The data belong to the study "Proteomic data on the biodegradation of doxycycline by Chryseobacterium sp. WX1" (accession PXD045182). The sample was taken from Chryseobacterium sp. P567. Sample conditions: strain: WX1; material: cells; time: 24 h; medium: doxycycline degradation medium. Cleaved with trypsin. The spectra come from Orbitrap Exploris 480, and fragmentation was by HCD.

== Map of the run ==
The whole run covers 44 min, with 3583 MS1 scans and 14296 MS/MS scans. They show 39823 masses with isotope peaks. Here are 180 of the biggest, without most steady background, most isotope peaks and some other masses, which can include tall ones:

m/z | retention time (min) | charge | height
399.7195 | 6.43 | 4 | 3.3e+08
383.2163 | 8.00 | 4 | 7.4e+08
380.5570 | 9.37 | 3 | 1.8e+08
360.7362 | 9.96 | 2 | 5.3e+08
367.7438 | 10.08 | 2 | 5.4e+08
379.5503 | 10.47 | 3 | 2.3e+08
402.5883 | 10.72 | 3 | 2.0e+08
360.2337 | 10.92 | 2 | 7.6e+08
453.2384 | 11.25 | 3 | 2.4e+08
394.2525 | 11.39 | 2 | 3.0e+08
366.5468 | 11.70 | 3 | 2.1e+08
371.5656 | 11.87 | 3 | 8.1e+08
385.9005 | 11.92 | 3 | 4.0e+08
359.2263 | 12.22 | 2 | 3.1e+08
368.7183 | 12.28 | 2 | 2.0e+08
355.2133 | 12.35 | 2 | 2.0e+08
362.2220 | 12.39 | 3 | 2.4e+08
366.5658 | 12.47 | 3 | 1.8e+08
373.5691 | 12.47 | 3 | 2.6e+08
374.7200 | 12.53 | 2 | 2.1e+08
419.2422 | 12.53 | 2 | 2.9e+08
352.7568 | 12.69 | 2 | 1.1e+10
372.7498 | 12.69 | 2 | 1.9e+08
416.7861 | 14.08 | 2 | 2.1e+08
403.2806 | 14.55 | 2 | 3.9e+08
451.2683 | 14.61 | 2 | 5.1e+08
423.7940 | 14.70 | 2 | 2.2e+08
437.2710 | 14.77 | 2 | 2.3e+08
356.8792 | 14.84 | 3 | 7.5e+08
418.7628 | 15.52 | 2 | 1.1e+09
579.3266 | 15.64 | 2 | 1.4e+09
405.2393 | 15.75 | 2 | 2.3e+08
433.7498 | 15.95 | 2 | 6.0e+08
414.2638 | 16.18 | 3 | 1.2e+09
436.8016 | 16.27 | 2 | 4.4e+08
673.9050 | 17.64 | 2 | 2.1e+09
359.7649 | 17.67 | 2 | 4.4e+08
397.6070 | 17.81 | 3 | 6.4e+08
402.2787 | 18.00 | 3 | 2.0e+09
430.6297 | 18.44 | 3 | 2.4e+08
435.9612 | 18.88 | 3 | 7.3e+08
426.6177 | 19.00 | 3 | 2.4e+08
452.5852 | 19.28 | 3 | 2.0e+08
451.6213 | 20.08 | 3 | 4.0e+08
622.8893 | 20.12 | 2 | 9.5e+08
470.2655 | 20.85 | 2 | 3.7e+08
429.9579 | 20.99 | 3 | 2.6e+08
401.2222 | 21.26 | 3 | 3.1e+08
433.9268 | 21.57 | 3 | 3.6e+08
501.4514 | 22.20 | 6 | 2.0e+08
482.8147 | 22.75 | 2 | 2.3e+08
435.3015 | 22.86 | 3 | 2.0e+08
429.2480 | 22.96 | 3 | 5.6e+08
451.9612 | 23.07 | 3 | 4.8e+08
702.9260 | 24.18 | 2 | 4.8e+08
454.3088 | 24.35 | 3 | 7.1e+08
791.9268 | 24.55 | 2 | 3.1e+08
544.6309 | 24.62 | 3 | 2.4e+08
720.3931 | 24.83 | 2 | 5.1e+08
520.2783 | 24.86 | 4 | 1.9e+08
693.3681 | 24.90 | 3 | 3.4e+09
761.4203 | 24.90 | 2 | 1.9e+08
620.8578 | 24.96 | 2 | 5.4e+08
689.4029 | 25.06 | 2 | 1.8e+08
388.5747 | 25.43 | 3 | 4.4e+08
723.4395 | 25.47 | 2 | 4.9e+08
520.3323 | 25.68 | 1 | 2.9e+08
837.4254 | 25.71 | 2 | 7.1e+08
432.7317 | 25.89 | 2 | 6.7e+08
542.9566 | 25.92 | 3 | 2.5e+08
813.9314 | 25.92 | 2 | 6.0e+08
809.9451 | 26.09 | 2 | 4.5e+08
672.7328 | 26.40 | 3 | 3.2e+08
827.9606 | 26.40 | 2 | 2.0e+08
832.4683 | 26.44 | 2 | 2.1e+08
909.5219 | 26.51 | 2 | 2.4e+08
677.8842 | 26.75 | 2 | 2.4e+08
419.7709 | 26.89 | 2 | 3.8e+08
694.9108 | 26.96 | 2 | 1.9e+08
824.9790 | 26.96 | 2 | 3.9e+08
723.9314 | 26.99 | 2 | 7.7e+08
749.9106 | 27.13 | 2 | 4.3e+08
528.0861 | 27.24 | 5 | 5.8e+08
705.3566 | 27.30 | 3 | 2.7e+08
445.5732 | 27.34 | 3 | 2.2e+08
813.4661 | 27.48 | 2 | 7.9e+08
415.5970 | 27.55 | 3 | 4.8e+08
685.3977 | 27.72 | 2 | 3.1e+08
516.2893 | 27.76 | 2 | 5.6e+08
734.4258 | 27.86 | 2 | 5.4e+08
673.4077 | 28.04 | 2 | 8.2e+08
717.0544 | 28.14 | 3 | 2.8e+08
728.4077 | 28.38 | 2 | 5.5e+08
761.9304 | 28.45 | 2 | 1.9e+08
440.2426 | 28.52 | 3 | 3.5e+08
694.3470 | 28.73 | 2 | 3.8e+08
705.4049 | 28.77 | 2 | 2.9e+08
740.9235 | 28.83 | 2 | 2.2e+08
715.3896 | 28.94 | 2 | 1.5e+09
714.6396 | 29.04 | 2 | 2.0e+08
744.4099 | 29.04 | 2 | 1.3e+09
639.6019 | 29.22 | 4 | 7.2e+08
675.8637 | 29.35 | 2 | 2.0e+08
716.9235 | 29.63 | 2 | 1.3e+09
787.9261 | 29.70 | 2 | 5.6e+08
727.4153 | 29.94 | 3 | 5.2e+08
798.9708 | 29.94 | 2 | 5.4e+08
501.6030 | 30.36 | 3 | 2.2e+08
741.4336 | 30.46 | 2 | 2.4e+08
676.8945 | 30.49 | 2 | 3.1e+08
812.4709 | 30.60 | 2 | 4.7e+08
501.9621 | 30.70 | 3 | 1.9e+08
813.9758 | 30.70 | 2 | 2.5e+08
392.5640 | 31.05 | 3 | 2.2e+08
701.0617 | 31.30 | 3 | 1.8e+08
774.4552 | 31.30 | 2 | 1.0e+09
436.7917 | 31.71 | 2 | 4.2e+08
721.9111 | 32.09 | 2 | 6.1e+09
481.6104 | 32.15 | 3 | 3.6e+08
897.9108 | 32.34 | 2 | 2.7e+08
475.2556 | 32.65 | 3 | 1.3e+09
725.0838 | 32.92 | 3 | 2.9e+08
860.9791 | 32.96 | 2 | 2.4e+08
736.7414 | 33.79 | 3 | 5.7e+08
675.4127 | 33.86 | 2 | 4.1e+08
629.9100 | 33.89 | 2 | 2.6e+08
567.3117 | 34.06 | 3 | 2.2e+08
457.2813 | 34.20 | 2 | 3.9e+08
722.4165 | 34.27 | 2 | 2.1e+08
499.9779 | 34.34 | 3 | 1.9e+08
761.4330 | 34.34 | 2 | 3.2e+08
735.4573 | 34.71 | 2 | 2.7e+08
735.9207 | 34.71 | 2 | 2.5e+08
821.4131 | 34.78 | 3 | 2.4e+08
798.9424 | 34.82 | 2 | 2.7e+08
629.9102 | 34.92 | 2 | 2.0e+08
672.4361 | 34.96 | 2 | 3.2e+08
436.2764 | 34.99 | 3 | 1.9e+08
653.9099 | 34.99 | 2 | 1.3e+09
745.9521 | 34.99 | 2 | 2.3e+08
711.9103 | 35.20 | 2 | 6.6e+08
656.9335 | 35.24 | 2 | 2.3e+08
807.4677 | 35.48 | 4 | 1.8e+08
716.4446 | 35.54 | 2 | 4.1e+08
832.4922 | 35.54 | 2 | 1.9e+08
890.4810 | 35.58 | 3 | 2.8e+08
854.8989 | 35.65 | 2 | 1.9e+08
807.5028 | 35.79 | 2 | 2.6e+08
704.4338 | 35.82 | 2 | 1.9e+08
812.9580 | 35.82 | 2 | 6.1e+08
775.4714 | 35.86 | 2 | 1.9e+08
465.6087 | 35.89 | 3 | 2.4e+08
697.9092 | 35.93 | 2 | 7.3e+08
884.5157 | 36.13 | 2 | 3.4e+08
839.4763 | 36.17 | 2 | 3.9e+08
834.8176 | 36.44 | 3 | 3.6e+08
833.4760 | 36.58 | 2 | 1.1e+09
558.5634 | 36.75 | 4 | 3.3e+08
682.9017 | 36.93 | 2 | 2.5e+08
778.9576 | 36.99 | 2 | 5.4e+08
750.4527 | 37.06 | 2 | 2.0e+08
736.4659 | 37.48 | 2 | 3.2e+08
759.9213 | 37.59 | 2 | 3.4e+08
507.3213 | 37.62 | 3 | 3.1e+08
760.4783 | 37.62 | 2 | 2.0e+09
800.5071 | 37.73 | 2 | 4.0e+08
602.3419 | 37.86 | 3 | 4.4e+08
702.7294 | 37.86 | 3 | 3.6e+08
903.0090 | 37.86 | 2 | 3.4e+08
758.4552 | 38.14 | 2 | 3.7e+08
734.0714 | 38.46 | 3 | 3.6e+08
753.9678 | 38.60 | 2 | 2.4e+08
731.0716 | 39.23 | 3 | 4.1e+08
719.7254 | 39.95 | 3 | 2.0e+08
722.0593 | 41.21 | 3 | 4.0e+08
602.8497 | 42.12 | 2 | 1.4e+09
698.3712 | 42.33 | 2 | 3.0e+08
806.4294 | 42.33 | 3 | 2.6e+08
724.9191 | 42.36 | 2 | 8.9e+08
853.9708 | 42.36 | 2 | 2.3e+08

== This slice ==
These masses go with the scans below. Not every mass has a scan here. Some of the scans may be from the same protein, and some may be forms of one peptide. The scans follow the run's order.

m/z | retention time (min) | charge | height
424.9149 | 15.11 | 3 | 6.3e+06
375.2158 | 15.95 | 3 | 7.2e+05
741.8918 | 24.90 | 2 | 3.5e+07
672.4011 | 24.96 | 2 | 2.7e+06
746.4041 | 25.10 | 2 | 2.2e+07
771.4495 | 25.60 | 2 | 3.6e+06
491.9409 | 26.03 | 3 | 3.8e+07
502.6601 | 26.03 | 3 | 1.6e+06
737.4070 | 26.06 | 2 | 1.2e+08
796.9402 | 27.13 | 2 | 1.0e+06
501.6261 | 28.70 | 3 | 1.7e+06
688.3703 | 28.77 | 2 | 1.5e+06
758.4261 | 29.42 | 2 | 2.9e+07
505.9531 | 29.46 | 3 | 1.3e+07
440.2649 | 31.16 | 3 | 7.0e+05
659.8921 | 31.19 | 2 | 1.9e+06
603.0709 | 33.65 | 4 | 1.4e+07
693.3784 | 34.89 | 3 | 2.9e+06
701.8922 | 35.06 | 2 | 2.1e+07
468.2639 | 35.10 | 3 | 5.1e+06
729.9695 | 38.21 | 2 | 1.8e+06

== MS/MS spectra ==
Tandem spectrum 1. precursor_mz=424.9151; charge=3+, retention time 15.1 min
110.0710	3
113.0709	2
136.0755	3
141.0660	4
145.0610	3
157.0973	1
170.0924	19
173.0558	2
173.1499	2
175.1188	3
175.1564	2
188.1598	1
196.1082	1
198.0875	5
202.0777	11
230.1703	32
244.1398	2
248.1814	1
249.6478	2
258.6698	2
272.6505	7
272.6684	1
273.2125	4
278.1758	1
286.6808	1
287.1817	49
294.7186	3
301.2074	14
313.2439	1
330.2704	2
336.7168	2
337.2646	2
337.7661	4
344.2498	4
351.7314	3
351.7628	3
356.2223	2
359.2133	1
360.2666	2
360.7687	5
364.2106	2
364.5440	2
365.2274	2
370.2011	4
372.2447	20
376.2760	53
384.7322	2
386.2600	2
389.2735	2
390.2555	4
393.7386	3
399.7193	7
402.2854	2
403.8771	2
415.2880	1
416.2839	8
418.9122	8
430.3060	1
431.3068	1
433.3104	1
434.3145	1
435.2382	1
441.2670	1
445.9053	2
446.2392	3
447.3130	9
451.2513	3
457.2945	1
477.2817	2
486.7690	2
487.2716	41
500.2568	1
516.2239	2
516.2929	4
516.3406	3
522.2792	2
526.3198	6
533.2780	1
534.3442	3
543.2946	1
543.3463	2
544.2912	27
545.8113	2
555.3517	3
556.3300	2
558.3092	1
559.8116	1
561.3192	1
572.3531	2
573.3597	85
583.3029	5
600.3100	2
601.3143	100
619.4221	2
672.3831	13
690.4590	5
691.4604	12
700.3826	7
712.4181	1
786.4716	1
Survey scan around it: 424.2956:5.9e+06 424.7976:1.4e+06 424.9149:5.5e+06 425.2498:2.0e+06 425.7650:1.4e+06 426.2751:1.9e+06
Identified fragments: internal-NT[Dehydrated]-28 = 170.0924, internal-NT[Dehydrated] = 198.0875, cleaved tag = 230.1703, y3-18(2+) = 278.1758, y3(2+) = 287.1817, y4(2+) = 336.7168, b1 = 359.2133, y1 = 376.2760, y5-18(2+) = 384.7322, y5(2+) = 393.7386, parent-18(3+) = 418.9122, b2 = 487.2716, y3-18 = 555.3517, y3-17 = 556.3300, y3 = 573.3597, b3-18 = 583.3029, b3 = 601.3143, b4 = 700.3826, y5 = 786.4716
Match: [TMT6plex]-EQNVNT[Dehydrated]K[TMT6plex] 0.85

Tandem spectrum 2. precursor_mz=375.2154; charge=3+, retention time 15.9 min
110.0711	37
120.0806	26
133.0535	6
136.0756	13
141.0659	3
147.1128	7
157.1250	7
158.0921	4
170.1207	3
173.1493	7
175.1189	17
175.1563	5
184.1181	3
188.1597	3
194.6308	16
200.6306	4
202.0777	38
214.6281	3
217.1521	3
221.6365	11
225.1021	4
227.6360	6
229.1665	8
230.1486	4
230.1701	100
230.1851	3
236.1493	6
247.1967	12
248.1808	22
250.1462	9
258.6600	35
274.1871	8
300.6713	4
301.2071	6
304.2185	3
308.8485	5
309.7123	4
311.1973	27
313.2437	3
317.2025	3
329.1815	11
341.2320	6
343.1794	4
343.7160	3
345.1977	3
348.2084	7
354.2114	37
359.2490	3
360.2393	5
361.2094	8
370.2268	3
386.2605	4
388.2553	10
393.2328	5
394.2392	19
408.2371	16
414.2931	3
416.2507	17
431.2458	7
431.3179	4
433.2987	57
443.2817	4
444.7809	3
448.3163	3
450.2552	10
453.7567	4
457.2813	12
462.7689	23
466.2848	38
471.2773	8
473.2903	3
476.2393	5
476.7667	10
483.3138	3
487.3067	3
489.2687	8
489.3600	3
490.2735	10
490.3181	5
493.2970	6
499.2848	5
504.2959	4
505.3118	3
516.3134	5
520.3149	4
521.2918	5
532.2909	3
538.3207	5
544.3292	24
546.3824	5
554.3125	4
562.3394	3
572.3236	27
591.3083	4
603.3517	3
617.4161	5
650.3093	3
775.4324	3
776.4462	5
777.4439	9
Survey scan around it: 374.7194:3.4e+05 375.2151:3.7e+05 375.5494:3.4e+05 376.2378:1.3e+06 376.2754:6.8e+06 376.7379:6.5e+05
Identified fragments: no assignments
Match: unassigned

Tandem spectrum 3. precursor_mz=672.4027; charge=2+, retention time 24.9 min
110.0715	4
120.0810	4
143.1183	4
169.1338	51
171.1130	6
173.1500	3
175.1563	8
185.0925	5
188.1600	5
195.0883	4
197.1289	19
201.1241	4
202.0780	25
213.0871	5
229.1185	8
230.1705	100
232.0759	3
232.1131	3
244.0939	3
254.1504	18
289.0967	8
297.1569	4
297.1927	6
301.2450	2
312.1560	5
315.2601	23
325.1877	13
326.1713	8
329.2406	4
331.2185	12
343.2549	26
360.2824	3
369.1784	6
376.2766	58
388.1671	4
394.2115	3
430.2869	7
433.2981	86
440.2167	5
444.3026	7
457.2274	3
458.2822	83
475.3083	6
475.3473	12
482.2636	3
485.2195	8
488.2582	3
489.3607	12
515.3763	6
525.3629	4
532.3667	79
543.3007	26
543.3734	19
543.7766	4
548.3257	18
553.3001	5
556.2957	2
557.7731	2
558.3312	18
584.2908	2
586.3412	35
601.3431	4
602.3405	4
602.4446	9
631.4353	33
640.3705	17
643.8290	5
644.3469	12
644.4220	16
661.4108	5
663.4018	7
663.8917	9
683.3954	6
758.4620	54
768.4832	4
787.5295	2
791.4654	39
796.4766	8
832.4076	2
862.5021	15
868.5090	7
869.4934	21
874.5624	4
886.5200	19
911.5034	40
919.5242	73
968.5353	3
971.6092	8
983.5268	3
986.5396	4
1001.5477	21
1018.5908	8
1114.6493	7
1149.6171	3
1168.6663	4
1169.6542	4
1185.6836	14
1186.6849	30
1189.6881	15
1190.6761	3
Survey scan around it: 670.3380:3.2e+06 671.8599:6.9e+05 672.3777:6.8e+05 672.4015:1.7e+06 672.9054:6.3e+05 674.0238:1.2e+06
Identified fragments: cleaved tag = 230.1705, a1 = 315.2601, internal-PID = 326.1713, b1 = 343.2549, y1 = 376.2766, a2 = 430.2869, y2 = 433.2981, b2 = 458.2822, y3 = 548.3257, b3 = 586.3412, y4 = 661.4108, parent-18(2+) = 663.4018, parent-17(2+) = 663.8917, b4 = 683.3954, y5 = 758.4620, a5 = 768.4832, b5 = 796.4766, y6-18 = 868.5090, y6-17 = 869.4934, y6 = 886.5200, b6 = 911.5034, b7 = 968.5353, y7 = 1001.5477
Match: [TMT6plex]-IDQPIDGK[TMT6plex] 0.99

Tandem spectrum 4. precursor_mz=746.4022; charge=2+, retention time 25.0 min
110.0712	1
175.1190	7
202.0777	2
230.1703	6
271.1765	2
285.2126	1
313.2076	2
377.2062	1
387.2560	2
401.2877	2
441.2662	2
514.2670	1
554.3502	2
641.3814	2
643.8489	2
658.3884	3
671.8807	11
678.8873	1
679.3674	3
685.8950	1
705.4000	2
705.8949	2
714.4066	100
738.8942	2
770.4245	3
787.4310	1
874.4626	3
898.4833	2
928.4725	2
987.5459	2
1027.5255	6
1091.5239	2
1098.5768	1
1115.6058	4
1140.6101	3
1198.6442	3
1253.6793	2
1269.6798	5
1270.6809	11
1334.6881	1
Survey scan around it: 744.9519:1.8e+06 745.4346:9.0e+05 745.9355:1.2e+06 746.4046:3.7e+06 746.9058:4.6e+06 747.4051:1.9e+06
Identified fragments: y1 = 175.1190, cleaved tag = 230.1703, y2-17 = 271.1765, b1 = 377.2062, y3 = 401.2877, b2-64 = 441.2662, b3-64 = 554.3502, b4-64 = 641.3814, y5 = 658.3884, parent-64(2+) = 714.4066, b5-64 = 770.4245, y6 = 787.4310, y7 = 874.4626, b6-64 = 898.4833, y8 = 987.5459, b7-64 = 1027.5255, b7 = 1091.5239, y9-17 = 1098.5768, y9 = 1115.6058, b8-64 = 1140.6101
Match: [TMT6plex]-M[Oxidation]QLSEQEIIR 0.90

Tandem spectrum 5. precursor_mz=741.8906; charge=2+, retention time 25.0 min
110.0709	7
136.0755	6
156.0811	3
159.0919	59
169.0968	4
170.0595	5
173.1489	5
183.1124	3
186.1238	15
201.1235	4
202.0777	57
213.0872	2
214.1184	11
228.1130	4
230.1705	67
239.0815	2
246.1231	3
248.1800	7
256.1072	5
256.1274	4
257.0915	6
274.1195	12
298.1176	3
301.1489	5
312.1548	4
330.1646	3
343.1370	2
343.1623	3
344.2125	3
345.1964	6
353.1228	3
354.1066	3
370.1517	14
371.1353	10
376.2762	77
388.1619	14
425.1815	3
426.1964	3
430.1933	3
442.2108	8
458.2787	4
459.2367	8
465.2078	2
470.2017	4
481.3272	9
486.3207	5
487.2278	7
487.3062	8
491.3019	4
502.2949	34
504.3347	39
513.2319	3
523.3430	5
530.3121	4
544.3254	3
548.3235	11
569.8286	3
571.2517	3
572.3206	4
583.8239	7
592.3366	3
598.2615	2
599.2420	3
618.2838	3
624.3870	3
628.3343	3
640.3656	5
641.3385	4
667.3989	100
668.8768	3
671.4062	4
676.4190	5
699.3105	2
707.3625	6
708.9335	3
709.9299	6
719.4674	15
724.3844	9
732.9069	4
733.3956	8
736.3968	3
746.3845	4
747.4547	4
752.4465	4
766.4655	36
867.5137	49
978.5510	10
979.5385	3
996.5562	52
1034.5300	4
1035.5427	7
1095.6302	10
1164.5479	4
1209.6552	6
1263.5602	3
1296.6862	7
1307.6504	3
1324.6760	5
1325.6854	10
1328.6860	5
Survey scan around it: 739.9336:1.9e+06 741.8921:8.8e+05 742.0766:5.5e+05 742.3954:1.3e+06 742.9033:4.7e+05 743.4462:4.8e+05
Identified fragments: immonium Y = 136.0755, immonium W = 159.0919, internal-TV-18 = 183.1124, internal-NV-28 = 186.1238, internal-TV = 201.1235, internal-NV = 214.1184, cleaved tag = 230.1705, a2 = 246.1231, b2-18 = 256.1072, b2 = 274.1195, internal-SNV = 301.1489, internal-VET-18 = 312.1548, internal-VET = 330.1646, internal-NVE = 343.1623, b3-18 = 370.1517, b3-17 = 371.1353, y1 = 376.2762, b3 = 388.1619, internal-SNVE = 430.1933, a4 = 459.2367, b4-17 = 470.2017, y2-18 = 486.3207, b4 = 487.2278, y2-17 = 487.3062, y2 = 504.3347, b5-18 = 598.2615, b5-17 = 599.2420, y3 = 667.3989, b6-18 = 699.3105, y4 = 766.4655, y5 = 867.5137, y6-18 = 978.5510, y6-17 = 979.5385, y6 = 996.5562, y7 = 1095.6302
Match: WSNVETVYQK[TMT6plex] 0.99

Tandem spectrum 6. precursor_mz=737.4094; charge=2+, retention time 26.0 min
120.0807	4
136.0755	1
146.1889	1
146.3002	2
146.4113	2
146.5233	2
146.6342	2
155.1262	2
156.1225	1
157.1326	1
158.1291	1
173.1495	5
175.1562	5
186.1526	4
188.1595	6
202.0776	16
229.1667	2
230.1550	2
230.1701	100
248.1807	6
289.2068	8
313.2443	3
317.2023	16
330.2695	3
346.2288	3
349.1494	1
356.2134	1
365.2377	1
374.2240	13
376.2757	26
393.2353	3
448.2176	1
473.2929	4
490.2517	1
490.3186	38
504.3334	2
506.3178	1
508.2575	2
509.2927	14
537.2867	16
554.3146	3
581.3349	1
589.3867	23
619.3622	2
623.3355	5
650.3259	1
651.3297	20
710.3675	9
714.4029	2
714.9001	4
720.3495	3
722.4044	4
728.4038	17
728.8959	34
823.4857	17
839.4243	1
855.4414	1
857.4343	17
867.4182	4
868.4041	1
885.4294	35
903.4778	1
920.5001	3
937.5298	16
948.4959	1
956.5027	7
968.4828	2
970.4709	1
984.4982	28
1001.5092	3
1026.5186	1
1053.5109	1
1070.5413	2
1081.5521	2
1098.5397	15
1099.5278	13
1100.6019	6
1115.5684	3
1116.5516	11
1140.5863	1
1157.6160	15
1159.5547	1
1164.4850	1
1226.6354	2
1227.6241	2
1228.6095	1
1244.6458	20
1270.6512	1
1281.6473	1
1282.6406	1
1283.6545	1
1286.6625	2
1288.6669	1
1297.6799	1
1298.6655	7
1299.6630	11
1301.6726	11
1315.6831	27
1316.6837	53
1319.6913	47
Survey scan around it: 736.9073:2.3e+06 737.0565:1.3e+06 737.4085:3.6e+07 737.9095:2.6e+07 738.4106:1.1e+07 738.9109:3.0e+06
Identified fragments: immonium F = 120.0807, immonium Y = 136.0755, cleaved tag = 230.1701, a1 = 289.2068, b1 = 317.2023, a2 = 346.2288, internal-NSF = 349.1494, b2-18 = 356.2134, b2 = 374.2240, y1 = 376.2757, internal-NSFV = 448.2176, y2-17 = 473.2929, y2 = 490.3186, a3 = 509.2927, b3 = 537.2867, y3 = 589.3867, a4 = 623.3355, b4 = 651.3297, b5-18 = 720.3495, parent-18(2+) = 728.4038, parent-17(2+) = 728.8959, y5 = 823.4857, a6 = 857.4343, b6-18 = 867.4182, b6-17 = 868.4041, b6 = 885.4294, y6-17 = 920.5001, y6 = 937.5298, a7 = 956.5027, b7 = 984.4982, a8 = 1070.5413, b8 = 1098.5397, y7 = 1100.6019, y8-17 = 1140.5863, y8 = 1157.6160
Match: [TMT6plex]-SGYNSFVNK[TMT6plex] 0.99

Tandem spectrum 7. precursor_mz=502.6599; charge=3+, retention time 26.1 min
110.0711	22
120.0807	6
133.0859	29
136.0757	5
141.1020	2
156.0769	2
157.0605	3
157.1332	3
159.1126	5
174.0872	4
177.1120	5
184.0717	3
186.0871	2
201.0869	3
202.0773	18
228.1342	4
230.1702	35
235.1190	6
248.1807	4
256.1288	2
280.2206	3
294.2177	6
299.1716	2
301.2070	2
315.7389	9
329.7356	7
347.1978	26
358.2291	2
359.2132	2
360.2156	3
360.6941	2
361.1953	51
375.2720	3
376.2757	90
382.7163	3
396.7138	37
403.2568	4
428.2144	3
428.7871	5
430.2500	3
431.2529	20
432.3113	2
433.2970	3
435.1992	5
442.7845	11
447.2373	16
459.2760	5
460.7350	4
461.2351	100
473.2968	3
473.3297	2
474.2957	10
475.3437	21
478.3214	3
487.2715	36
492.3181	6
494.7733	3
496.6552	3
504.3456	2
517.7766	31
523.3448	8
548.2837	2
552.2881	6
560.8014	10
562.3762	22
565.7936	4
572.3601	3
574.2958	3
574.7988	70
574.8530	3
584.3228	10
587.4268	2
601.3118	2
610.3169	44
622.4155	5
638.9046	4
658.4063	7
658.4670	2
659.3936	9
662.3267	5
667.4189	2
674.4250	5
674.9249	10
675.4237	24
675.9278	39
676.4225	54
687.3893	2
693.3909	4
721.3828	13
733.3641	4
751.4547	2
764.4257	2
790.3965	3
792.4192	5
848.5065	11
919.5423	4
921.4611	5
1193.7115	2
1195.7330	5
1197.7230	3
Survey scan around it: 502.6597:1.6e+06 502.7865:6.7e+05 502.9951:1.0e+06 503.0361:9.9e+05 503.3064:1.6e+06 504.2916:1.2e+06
Identified fragments: immonium F = 120.0807, cleaved tag = 230.1702, b1(2+) = 294.2177, b2(2+) = 329.7356, y1 = 376.2757, b4(2+) = 442.7845, b5(2+) = 492.3181, parent-18(3+) = 496.6552, y2 = 523.3448, b1 = 587.4268, y3 = 622.4155, b2 = 658.4670, y4 = 751.4547, y5 = 848.5065, y6 = 919.5423
Match: [TMT6plex]-K[TMT6plex]APEVFK[TMT6plex] 0.85

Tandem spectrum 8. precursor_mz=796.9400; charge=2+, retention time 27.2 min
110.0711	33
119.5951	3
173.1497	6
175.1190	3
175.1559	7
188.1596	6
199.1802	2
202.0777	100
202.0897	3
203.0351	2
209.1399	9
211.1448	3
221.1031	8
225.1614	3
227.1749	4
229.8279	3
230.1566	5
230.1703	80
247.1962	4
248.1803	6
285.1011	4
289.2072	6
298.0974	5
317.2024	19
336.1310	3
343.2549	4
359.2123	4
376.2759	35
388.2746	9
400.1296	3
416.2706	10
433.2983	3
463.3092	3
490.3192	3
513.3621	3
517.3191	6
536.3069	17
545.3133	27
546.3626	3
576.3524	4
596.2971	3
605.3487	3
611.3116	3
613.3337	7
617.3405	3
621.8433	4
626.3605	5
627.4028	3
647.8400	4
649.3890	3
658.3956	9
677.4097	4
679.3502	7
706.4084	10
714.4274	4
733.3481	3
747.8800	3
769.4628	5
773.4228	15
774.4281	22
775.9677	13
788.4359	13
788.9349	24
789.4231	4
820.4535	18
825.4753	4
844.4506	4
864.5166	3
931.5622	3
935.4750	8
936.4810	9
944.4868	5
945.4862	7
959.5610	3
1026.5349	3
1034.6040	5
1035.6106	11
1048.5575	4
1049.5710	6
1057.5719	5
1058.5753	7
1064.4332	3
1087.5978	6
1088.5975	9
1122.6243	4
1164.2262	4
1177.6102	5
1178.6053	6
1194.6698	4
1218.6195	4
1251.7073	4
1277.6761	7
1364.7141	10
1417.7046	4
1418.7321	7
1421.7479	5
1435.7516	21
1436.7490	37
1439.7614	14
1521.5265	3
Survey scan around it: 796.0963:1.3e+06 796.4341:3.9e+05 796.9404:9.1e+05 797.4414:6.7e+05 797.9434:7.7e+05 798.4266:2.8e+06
Identified fragments: cleaved tag = 230.1703, a1 = 289.2072, b1 = 317.2024, y1 = 376.2759, a2 = 388.2746, b2 = 416.2706, a3 = 517.3191, y2 = 536.3069, b3 = 545.3133, y3 = 649.3890, b4 = 658.3956, y4 = 706.4084, b5 = 773.4228, y5 = 820.4535, y6 = 935.4750, y6 isotope = 936.4810, b7 = 944.4868, y7 = 1048.5575, b8 = 1057.5719, y8 = 1177.6102, y8 isotope = 1178.6053
Match: [TMT6plex]-SVEIDNGIC[Carbamidomethyl]K[TMT6plex] 0.99

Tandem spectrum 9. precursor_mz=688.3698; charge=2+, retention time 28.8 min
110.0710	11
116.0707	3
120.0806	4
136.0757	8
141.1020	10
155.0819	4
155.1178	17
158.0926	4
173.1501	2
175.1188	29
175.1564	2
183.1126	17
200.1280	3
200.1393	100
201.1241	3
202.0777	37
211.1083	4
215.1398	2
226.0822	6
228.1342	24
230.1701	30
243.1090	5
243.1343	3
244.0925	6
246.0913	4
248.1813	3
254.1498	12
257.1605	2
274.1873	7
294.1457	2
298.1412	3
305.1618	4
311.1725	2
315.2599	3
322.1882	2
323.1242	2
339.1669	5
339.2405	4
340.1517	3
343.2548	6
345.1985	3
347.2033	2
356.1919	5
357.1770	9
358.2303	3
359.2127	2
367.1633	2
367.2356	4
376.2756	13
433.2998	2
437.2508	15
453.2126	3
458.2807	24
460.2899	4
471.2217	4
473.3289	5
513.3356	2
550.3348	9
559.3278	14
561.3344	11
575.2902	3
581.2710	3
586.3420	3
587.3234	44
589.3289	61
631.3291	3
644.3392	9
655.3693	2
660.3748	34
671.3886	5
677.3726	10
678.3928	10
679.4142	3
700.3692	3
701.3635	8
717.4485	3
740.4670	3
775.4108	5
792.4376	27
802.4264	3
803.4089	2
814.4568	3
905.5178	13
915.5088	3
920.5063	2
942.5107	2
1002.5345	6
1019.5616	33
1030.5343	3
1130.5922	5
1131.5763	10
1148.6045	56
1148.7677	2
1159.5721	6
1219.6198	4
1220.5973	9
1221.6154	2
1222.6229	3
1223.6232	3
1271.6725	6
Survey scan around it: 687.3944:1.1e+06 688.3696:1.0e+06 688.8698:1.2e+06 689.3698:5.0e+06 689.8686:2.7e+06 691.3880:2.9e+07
Identified fragments: immonium Y = 136.0757, y1-17 = 158.0926, y1 = 175.1188, a2 = 200.1393, b2-17 = 211.1083, internal-IE-28 = 215.1398, internal-EN-18 = 226.0822, b2 = 228.1342, internal-NQ = 243.1090, internal-IE = 243.1343, internal-EN = 244.0925, y2-17 = 257.1605, y2 = 274.1873, b3-18 = 339.1669, b3-17 = 340.1517, internal-LNQ = 356.1919, b3 = 357.1770, y3 = 437.2508, b4-18 = 453.2126, b4 = 471.2217, y4 = 550.3348, y5 = 678.3928, y6-17 = 775.4108, y6 = 792.4376, y7 = 905.5178, y8-17 = 1002.5345, y8 = 1019.5616, y9-18 = 1130.5922, y9-17 = 1131.5763, y9 = 1148.6045
Match: NIENLNQLYVR 0.99

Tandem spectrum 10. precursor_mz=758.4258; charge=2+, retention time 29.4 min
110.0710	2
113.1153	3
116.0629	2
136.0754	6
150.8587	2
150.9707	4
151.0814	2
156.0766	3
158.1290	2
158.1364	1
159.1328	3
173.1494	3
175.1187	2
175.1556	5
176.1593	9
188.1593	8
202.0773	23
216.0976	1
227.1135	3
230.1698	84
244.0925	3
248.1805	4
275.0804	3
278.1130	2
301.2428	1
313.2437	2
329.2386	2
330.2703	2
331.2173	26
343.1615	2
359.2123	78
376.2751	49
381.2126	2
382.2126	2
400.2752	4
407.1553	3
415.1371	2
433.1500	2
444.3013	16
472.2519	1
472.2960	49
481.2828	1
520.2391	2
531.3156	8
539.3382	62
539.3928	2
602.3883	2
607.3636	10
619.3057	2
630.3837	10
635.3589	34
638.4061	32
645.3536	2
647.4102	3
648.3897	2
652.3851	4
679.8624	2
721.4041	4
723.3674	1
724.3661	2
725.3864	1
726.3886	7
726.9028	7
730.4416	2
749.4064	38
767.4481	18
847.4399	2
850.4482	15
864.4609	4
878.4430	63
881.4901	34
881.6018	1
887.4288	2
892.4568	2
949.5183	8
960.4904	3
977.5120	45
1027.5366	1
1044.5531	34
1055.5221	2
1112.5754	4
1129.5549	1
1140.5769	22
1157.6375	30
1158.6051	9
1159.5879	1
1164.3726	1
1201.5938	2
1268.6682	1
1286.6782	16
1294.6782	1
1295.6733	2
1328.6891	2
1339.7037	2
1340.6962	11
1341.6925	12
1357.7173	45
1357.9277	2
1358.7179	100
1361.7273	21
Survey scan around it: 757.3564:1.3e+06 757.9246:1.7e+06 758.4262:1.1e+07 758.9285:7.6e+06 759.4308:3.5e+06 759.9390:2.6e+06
Identified fragments: immonium Y = 136.0754, internal-NE-28 = 216.0976, cleaved tag = 230.1698, internal-NE = 244.0925, internal-YN = 278.1130, a1 = 331.2173, internal-NEV = 343.1615, b1 = 359.2123, y1 = 376.2751, internal-YNE = 407.1553, a2 = 444.3013, b2 = 472.2960, internal-LYNE = 520.2391, y2 = 539.3382, a3 = 607.3636, b3 = 635.3589, y3 = 638.4061, a4 = 721.4041, b4 = 749.4064, y4 = 767.4481, a5 = 850.4482, y5-17 = 864.4609, b5 = 878.4430, y5 = 881.4901, a6 = 949.5183, b6-17 = 960.4904, b6 = 977.5120, y6-17 = 1027.5366, y6 = 1044.5531, a7 = 1112.5754, b7 = 1140.5769, y7 = 1157.6375
Match: [TMT6plex]-ELYNEVYK[TMT6plex] 0.99

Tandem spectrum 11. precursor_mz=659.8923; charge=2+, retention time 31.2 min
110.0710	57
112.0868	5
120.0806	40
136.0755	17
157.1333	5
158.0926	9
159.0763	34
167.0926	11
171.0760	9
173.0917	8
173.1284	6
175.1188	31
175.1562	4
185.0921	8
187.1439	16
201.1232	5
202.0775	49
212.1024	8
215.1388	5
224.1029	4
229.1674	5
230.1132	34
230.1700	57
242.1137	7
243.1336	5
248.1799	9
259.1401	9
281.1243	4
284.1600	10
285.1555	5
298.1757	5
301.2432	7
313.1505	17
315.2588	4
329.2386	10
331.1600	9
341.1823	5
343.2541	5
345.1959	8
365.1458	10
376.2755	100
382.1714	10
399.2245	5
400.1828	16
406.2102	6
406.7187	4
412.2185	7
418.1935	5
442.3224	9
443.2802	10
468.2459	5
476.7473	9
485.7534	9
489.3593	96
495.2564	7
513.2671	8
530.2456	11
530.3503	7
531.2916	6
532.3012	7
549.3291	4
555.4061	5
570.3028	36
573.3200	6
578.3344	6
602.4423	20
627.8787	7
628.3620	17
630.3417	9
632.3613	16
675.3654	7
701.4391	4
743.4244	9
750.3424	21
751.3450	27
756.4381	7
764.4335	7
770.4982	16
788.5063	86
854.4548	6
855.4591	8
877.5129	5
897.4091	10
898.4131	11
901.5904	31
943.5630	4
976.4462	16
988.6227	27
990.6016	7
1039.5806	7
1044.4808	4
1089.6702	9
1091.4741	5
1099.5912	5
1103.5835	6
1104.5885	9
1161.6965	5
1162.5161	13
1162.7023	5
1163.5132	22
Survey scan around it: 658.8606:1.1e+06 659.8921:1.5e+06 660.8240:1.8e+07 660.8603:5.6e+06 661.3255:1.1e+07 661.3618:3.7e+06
Identified fragments: b2 = 159.0763, b3-18 = 212.1024, b3 = 230.1132, cleaved tag = 230.1700, b4-18 = 313.1505, b4 = 331.1600, y1 = 376.2755, b5-18 = 400.1828, b5 = 418.1935, y2 = 489.3593, b6-18 = 513.2671, y3 = 602.4423, y5-18 = 770.4982, y5 = 788.5063, y6 = 901.5904, y7 = 988.6227, y8 = 1089.6702
Match: TGATSLEGIIK[TMT6plex] 0.99

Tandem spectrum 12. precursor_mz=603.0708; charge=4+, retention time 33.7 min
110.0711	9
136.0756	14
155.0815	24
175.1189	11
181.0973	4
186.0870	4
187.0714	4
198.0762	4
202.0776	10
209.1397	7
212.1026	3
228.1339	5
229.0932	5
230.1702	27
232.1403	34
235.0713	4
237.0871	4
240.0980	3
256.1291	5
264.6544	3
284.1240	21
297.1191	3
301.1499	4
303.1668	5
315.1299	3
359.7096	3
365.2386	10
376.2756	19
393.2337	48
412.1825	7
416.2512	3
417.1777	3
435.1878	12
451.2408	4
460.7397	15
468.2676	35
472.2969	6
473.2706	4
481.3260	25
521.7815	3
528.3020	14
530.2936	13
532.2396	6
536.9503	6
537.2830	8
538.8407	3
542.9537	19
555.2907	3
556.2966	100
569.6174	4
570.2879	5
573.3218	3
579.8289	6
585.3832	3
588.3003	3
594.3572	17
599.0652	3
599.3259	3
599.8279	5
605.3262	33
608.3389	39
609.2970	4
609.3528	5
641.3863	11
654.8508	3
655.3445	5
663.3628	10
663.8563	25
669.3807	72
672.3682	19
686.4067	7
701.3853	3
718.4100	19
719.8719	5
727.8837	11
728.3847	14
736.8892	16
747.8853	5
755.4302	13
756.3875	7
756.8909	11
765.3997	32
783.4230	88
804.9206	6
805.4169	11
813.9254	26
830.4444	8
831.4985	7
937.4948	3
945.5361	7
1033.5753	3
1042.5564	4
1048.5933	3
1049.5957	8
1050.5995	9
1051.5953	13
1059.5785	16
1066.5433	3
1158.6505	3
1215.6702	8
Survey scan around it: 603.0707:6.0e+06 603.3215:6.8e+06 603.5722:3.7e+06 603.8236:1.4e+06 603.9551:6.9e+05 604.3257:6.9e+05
Identified fragments: immonium H = 110.0711, immonium Y = 136.0756, internal-PG = 155.0815, y1 = 175.1189, internal-GE = 187.0714, internal-NP = 212.1026, internal-LN = 228.1339, internal-NN = 229.0932, cleaved tag = 230.1702, y2 = 232.1403, internal-PGE = 284.1240, internal-GEQ-18 = 297.1191, internal-GEQ = 315.1299, a1 = 365.2386, b1 = 393.2337, internal-PGEQ = 412.1825, y9-17(2+) = 521.7815, a2 = 528.3020, y9(2+) = 530.2936, y14(3+) = 542.9537, b2 = 556.2966, y10-17(2+) = 599.8279, y10(2+) = 608.3389, a3 = 641.3863, y11-17(2+) = 663.8563, b3 = 669.3807, y11(2+) = 672.3682, y12-18(2+) = 727.8837, y12-17(2+) = 728.3847, y12(2+) = 736.8892, a4 = 755.4302, y13-18(2+) = 756.3875, y13-17(2+) = 756.8909, y13(2+) = 765.3997, b4 = 783.4230, y14-18(2+) = 804.9206, y14-17(2+) = 805.4169, y14(2+) = 813.9254, b6 = 937.4948, y9-17 = 1042.5564, y9 = 1059.5785, b7 = 1066.5433, y10 = 1215.6702
Match: [TMT6plex]-YYLNPGEQRVNNLLHHGR 0.75

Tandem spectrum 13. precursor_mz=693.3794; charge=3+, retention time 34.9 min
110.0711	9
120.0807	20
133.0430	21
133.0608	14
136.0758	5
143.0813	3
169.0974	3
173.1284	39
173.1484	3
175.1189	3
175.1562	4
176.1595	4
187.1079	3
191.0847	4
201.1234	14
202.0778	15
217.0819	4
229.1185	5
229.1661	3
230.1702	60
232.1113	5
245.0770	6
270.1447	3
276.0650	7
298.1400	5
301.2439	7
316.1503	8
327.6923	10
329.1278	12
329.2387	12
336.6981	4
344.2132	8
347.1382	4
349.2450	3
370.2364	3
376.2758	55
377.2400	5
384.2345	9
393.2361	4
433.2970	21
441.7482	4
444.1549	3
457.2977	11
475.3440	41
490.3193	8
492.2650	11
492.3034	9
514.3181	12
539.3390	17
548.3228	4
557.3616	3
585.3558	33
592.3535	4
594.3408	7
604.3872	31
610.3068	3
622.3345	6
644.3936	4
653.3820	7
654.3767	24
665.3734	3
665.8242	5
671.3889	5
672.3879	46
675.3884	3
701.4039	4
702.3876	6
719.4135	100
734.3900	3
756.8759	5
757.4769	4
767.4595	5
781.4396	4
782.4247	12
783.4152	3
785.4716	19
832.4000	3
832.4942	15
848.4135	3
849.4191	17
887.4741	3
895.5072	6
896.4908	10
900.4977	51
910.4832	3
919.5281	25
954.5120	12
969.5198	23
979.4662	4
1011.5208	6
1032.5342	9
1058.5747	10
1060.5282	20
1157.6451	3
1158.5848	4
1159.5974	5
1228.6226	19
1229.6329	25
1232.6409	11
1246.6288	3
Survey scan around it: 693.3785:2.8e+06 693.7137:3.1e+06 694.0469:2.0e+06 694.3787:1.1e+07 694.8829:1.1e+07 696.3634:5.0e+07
Identified fragments: immonium C(cam) = 133.0430, internal-VS-18 = 169.0974, internal-SL-28 = 173.1284, internal-VS = 187.1079, internal-SL = 201.1234, internal-N[Deamidated]E-28 = 217.0819, internal-LD = 229.1185, cleaved tag = 230.1702, internal-N[Deamidated]E = 245.0770, internal-DC[Carbamidomethyl] = 276.0650, internal-SLD-18 = 298.1400, internal-SLD = 316.1503, internal-C[Carbamidomethyl]VS-18 = 329.1278, b1 = 344.2132, internal-C[Carbamidomethyl]VS = 347.1382, y1 = 376.2758, b2 = 457.2977, y2 = 475.3440, b3 = 514.3181, a4 = 557.3616, b4 = 585.3558, y3 = 604.3872, a5 = 644.3936, b5-18 = 654.3767, b5 = 672.3879, y4-18 = 701.4039, y4-17 = 702.3876, y4 = 719.4135, a6 = 757.4769, b6-18 = 767.4595, b6 = 785.4716, y5 = 832.4942, b7 = 900.4977, y6 = 919.5281, a8 = 1032.5342, b8 = 1060.5282, b9 = 1159.5974, b10-18 = 1228.6226, b10-18 isotope = 1229.6329, b10 = 1246.6288
Match: [TMT6plex]-NLGASLDC[Carbamidomethyl]VSIN[Deamidated]EVK[TMT6plex] 0.99

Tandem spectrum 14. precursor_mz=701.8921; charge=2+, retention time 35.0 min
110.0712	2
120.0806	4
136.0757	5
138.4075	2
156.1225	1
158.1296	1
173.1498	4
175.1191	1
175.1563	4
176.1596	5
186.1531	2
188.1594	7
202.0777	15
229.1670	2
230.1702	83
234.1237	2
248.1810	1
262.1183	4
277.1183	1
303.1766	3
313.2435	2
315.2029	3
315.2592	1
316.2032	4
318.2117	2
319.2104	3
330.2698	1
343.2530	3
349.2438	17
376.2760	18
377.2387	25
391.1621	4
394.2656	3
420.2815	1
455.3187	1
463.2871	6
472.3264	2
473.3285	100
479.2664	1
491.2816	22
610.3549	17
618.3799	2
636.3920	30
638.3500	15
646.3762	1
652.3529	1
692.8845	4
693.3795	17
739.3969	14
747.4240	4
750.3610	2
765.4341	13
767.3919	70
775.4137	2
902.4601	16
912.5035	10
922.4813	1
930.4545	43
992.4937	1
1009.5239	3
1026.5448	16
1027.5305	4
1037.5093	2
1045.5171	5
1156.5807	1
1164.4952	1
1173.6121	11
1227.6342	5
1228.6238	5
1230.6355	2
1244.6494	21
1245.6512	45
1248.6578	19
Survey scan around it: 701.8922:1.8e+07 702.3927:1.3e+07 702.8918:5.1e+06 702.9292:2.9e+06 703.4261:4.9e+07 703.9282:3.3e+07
Identified fragments: immonium F = 120.0806, immonium Y = 136.0757, cleaved tag = 230.1702, internal-NF-28 = 234.1237, internal-NF = 262.1183, internal-FE = 277.1183, a1 = 349.2438, y1 = 376.2760, b1 = 377.2387, internal-NFE = 391.1621, y2-18 = 455.3187, a2 = 463.2871, y2 = 473.3285, b2 = 491.2816, a3 = 610.3549, y3-18 = 618.3799, y3 = 636.3920, b3 = 638.3500, parent-18(2+) = 692.8845, parent-17(2+) = 693.3795, a4 = 739.3969, y4-18 = 747.4240, b4-17 = 750.3610, y4 = 765.4341, b4 = 767.3919, a5 = 902.4601, y5 = 912.5035, b5 = 930.4545, y6-17 = 1009.5239, y6 = 1026.5448
Match: [TMT6plex]-FNFEYPK[TMT6plex] 0.99

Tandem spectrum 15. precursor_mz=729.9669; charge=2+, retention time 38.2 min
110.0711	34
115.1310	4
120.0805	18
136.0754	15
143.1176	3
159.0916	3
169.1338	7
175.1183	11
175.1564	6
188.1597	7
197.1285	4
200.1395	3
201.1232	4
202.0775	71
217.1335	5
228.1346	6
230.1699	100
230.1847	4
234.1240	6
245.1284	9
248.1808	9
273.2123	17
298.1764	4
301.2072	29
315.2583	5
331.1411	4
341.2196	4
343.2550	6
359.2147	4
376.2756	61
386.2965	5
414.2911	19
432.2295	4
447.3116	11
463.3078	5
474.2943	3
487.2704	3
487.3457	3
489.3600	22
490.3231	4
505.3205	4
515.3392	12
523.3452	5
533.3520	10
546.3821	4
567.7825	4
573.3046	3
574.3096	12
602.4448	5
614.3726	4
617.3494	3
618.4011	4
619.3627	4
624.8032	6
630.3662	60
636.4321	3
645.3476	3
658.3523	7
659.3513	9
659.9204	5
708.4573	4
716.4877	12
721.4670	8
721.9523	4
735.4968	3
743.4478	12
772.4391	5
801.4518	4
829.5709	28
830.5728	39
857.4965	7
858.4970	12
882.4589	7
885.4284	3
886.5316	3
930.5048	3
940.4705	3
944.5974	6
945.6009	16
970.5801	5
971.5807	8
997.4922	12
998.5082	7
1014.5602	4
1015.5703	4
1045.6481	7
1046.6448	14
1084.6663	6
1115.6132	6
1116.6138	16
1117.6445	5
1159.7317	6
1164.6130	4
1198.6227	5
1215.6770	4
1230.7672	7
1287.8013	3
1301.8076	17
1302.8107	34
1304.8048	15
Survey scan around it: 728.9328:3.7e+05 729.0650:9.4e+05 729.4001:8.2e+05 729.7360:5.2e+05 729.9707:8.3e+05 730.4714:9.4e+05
Identified fragments: cleaved tag = 230.1699, a1 = 273.2123, b1 = 301.2072, internal-INI = 341.2196, y1 = 376.2756, a2 = 386.2965, b2 = 414.2911, a3 = 487.3457, y2 = 489.3600, b3 = 515.3392, y3 = 602.4448, b4 = 630.3662, y4 = 716.4877, b5 = 743.4478, y5 = 829.5709, b6 = 857.4965, y6 = 944.5974, b7 = 970.5801, y7 = 1045.6481
Match: [TMT6plex]-ALTN[Deamidated]INILK[TMT6plex] 0.99

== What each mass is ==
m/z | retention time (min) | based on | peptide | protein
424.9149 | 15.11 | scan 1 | [TMT6plex]-EQNVNT[Dehydrated]K[TMT6plex] | a variant or close relative of LemA family protein (A0A411DPE2)
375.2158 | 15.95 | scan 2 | no label | -
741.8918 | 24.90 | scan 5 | WSNVETVYQK[TMT6plex] | LemA family protein (A0A411DPE2)
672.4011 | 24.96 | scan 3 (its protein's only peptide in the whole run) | [TMT6plex]-IDQPIDGK[TMT6plex] | Alkaline phosphatase family protein (A0A411DI81) (rests on one peptide)
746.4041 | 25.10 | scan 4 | [TMT6plex]-M[Oxidation]QLSEQEIIR | lysS
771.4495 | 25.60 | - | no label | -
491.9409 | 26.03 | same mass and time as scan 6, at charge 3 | [TMT6plex]-SGYNSFVNK[TMT6plex] | LemA family protein (A0A411DPE2)
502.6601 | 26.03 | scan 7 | [TMT6plex]-K[TMT6plex]APEVFK[TMT6plex] | LemA family protein (A0A411DPE2)
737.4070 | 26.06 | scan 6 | [TMT6plex]-SGYNSFVNK[TMT6plex] | LemA family protein (A0A411DPE2)
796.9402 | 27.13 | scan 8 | [TMT6plex]-SVEIDNGIC[Carbamidomethyl]K[TMT6plex] | Gliding motility-associated C-terminal domain-containing protein (A0A411DLP8)
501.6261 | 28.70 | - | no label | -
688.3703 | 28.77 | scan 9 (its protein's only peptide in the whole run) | NIENLNQLYVR | Efflux RND transporter permease subunit (A0A411DTR5) (rests on one peptide)
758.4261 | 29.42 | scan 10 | [TMT6plex]-ELYNEVYK[TMT6plex] | lysS
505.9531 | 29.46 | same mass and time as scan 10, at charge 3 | [TMT6plex]-ELYNEVYK[TMT6plex] | lysS
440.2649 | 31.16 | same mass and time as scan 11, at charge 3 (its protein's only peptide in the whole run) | TGATSLEGIIK[TMT6plex] | Uncharacterized protein (A0A411DNS8) (rests on one peptide)
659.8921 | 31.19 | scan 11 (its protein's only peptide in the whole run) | TGATSLEGIIK[TMT6plex] | Uncharacterized protein (A0A411DNS8) (rests on one peptide)
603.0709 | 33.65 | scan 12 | [TMT6plex]-YYLNPGEQRVNNLLHHGR (uncertain) | -
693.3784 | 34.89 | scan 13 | [TMT6plex]-NLGASLDC[Carbamidomethyl]VSIN[Deamidated]EVK[TMT6plex] | lysA
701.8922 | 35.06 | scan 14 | [TMT6plex]-FNFEYPK[TMT6plex] | Gliding motility-associated C-terminal domain-containing protein (A0A411DLP8)
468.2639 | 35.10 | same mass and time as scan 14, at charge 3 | [TMT6plex]-FNFEYPK[TMT6plex] | Gliding motility-associated C-terminal domain-containing protein (A0A411DLP8)
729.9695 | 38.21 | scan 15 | [TMT6plex]-ALTN[Deamidated]INILK[TMT6plex] | lysA

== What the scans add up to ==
- Scans 1, 5, 6 and 7: 4 peptides of LemA family protein (EU348_13980, A0A411DPE2, Chryseobacterium indologenes) or of its close relatives.
- Scans 4 and 10: 2 peptides of Lysine--tRNA ligase (lysS, A0AAD0YZA9, Chryseobacterium indologenes). These scans cover residues 1-10 and 92-99 of its 565 residues.
- Scans 8 and 14: 2 peptides of Gliding motility-associated C-terminal domain-containing protein (EU348_08520, A0A411DLP8, Chryseobacterium indologenes). These scans cover residues 597-606 and 762-768 of its 785 residues.
- Scans 13 and 15: 2 peptides of Diaminopimelate decarboxylase (lysA, A0A411DP86, Chryseobacterium indologenes). These scans cover residues 49-57 and 61-75 of its 401 residues.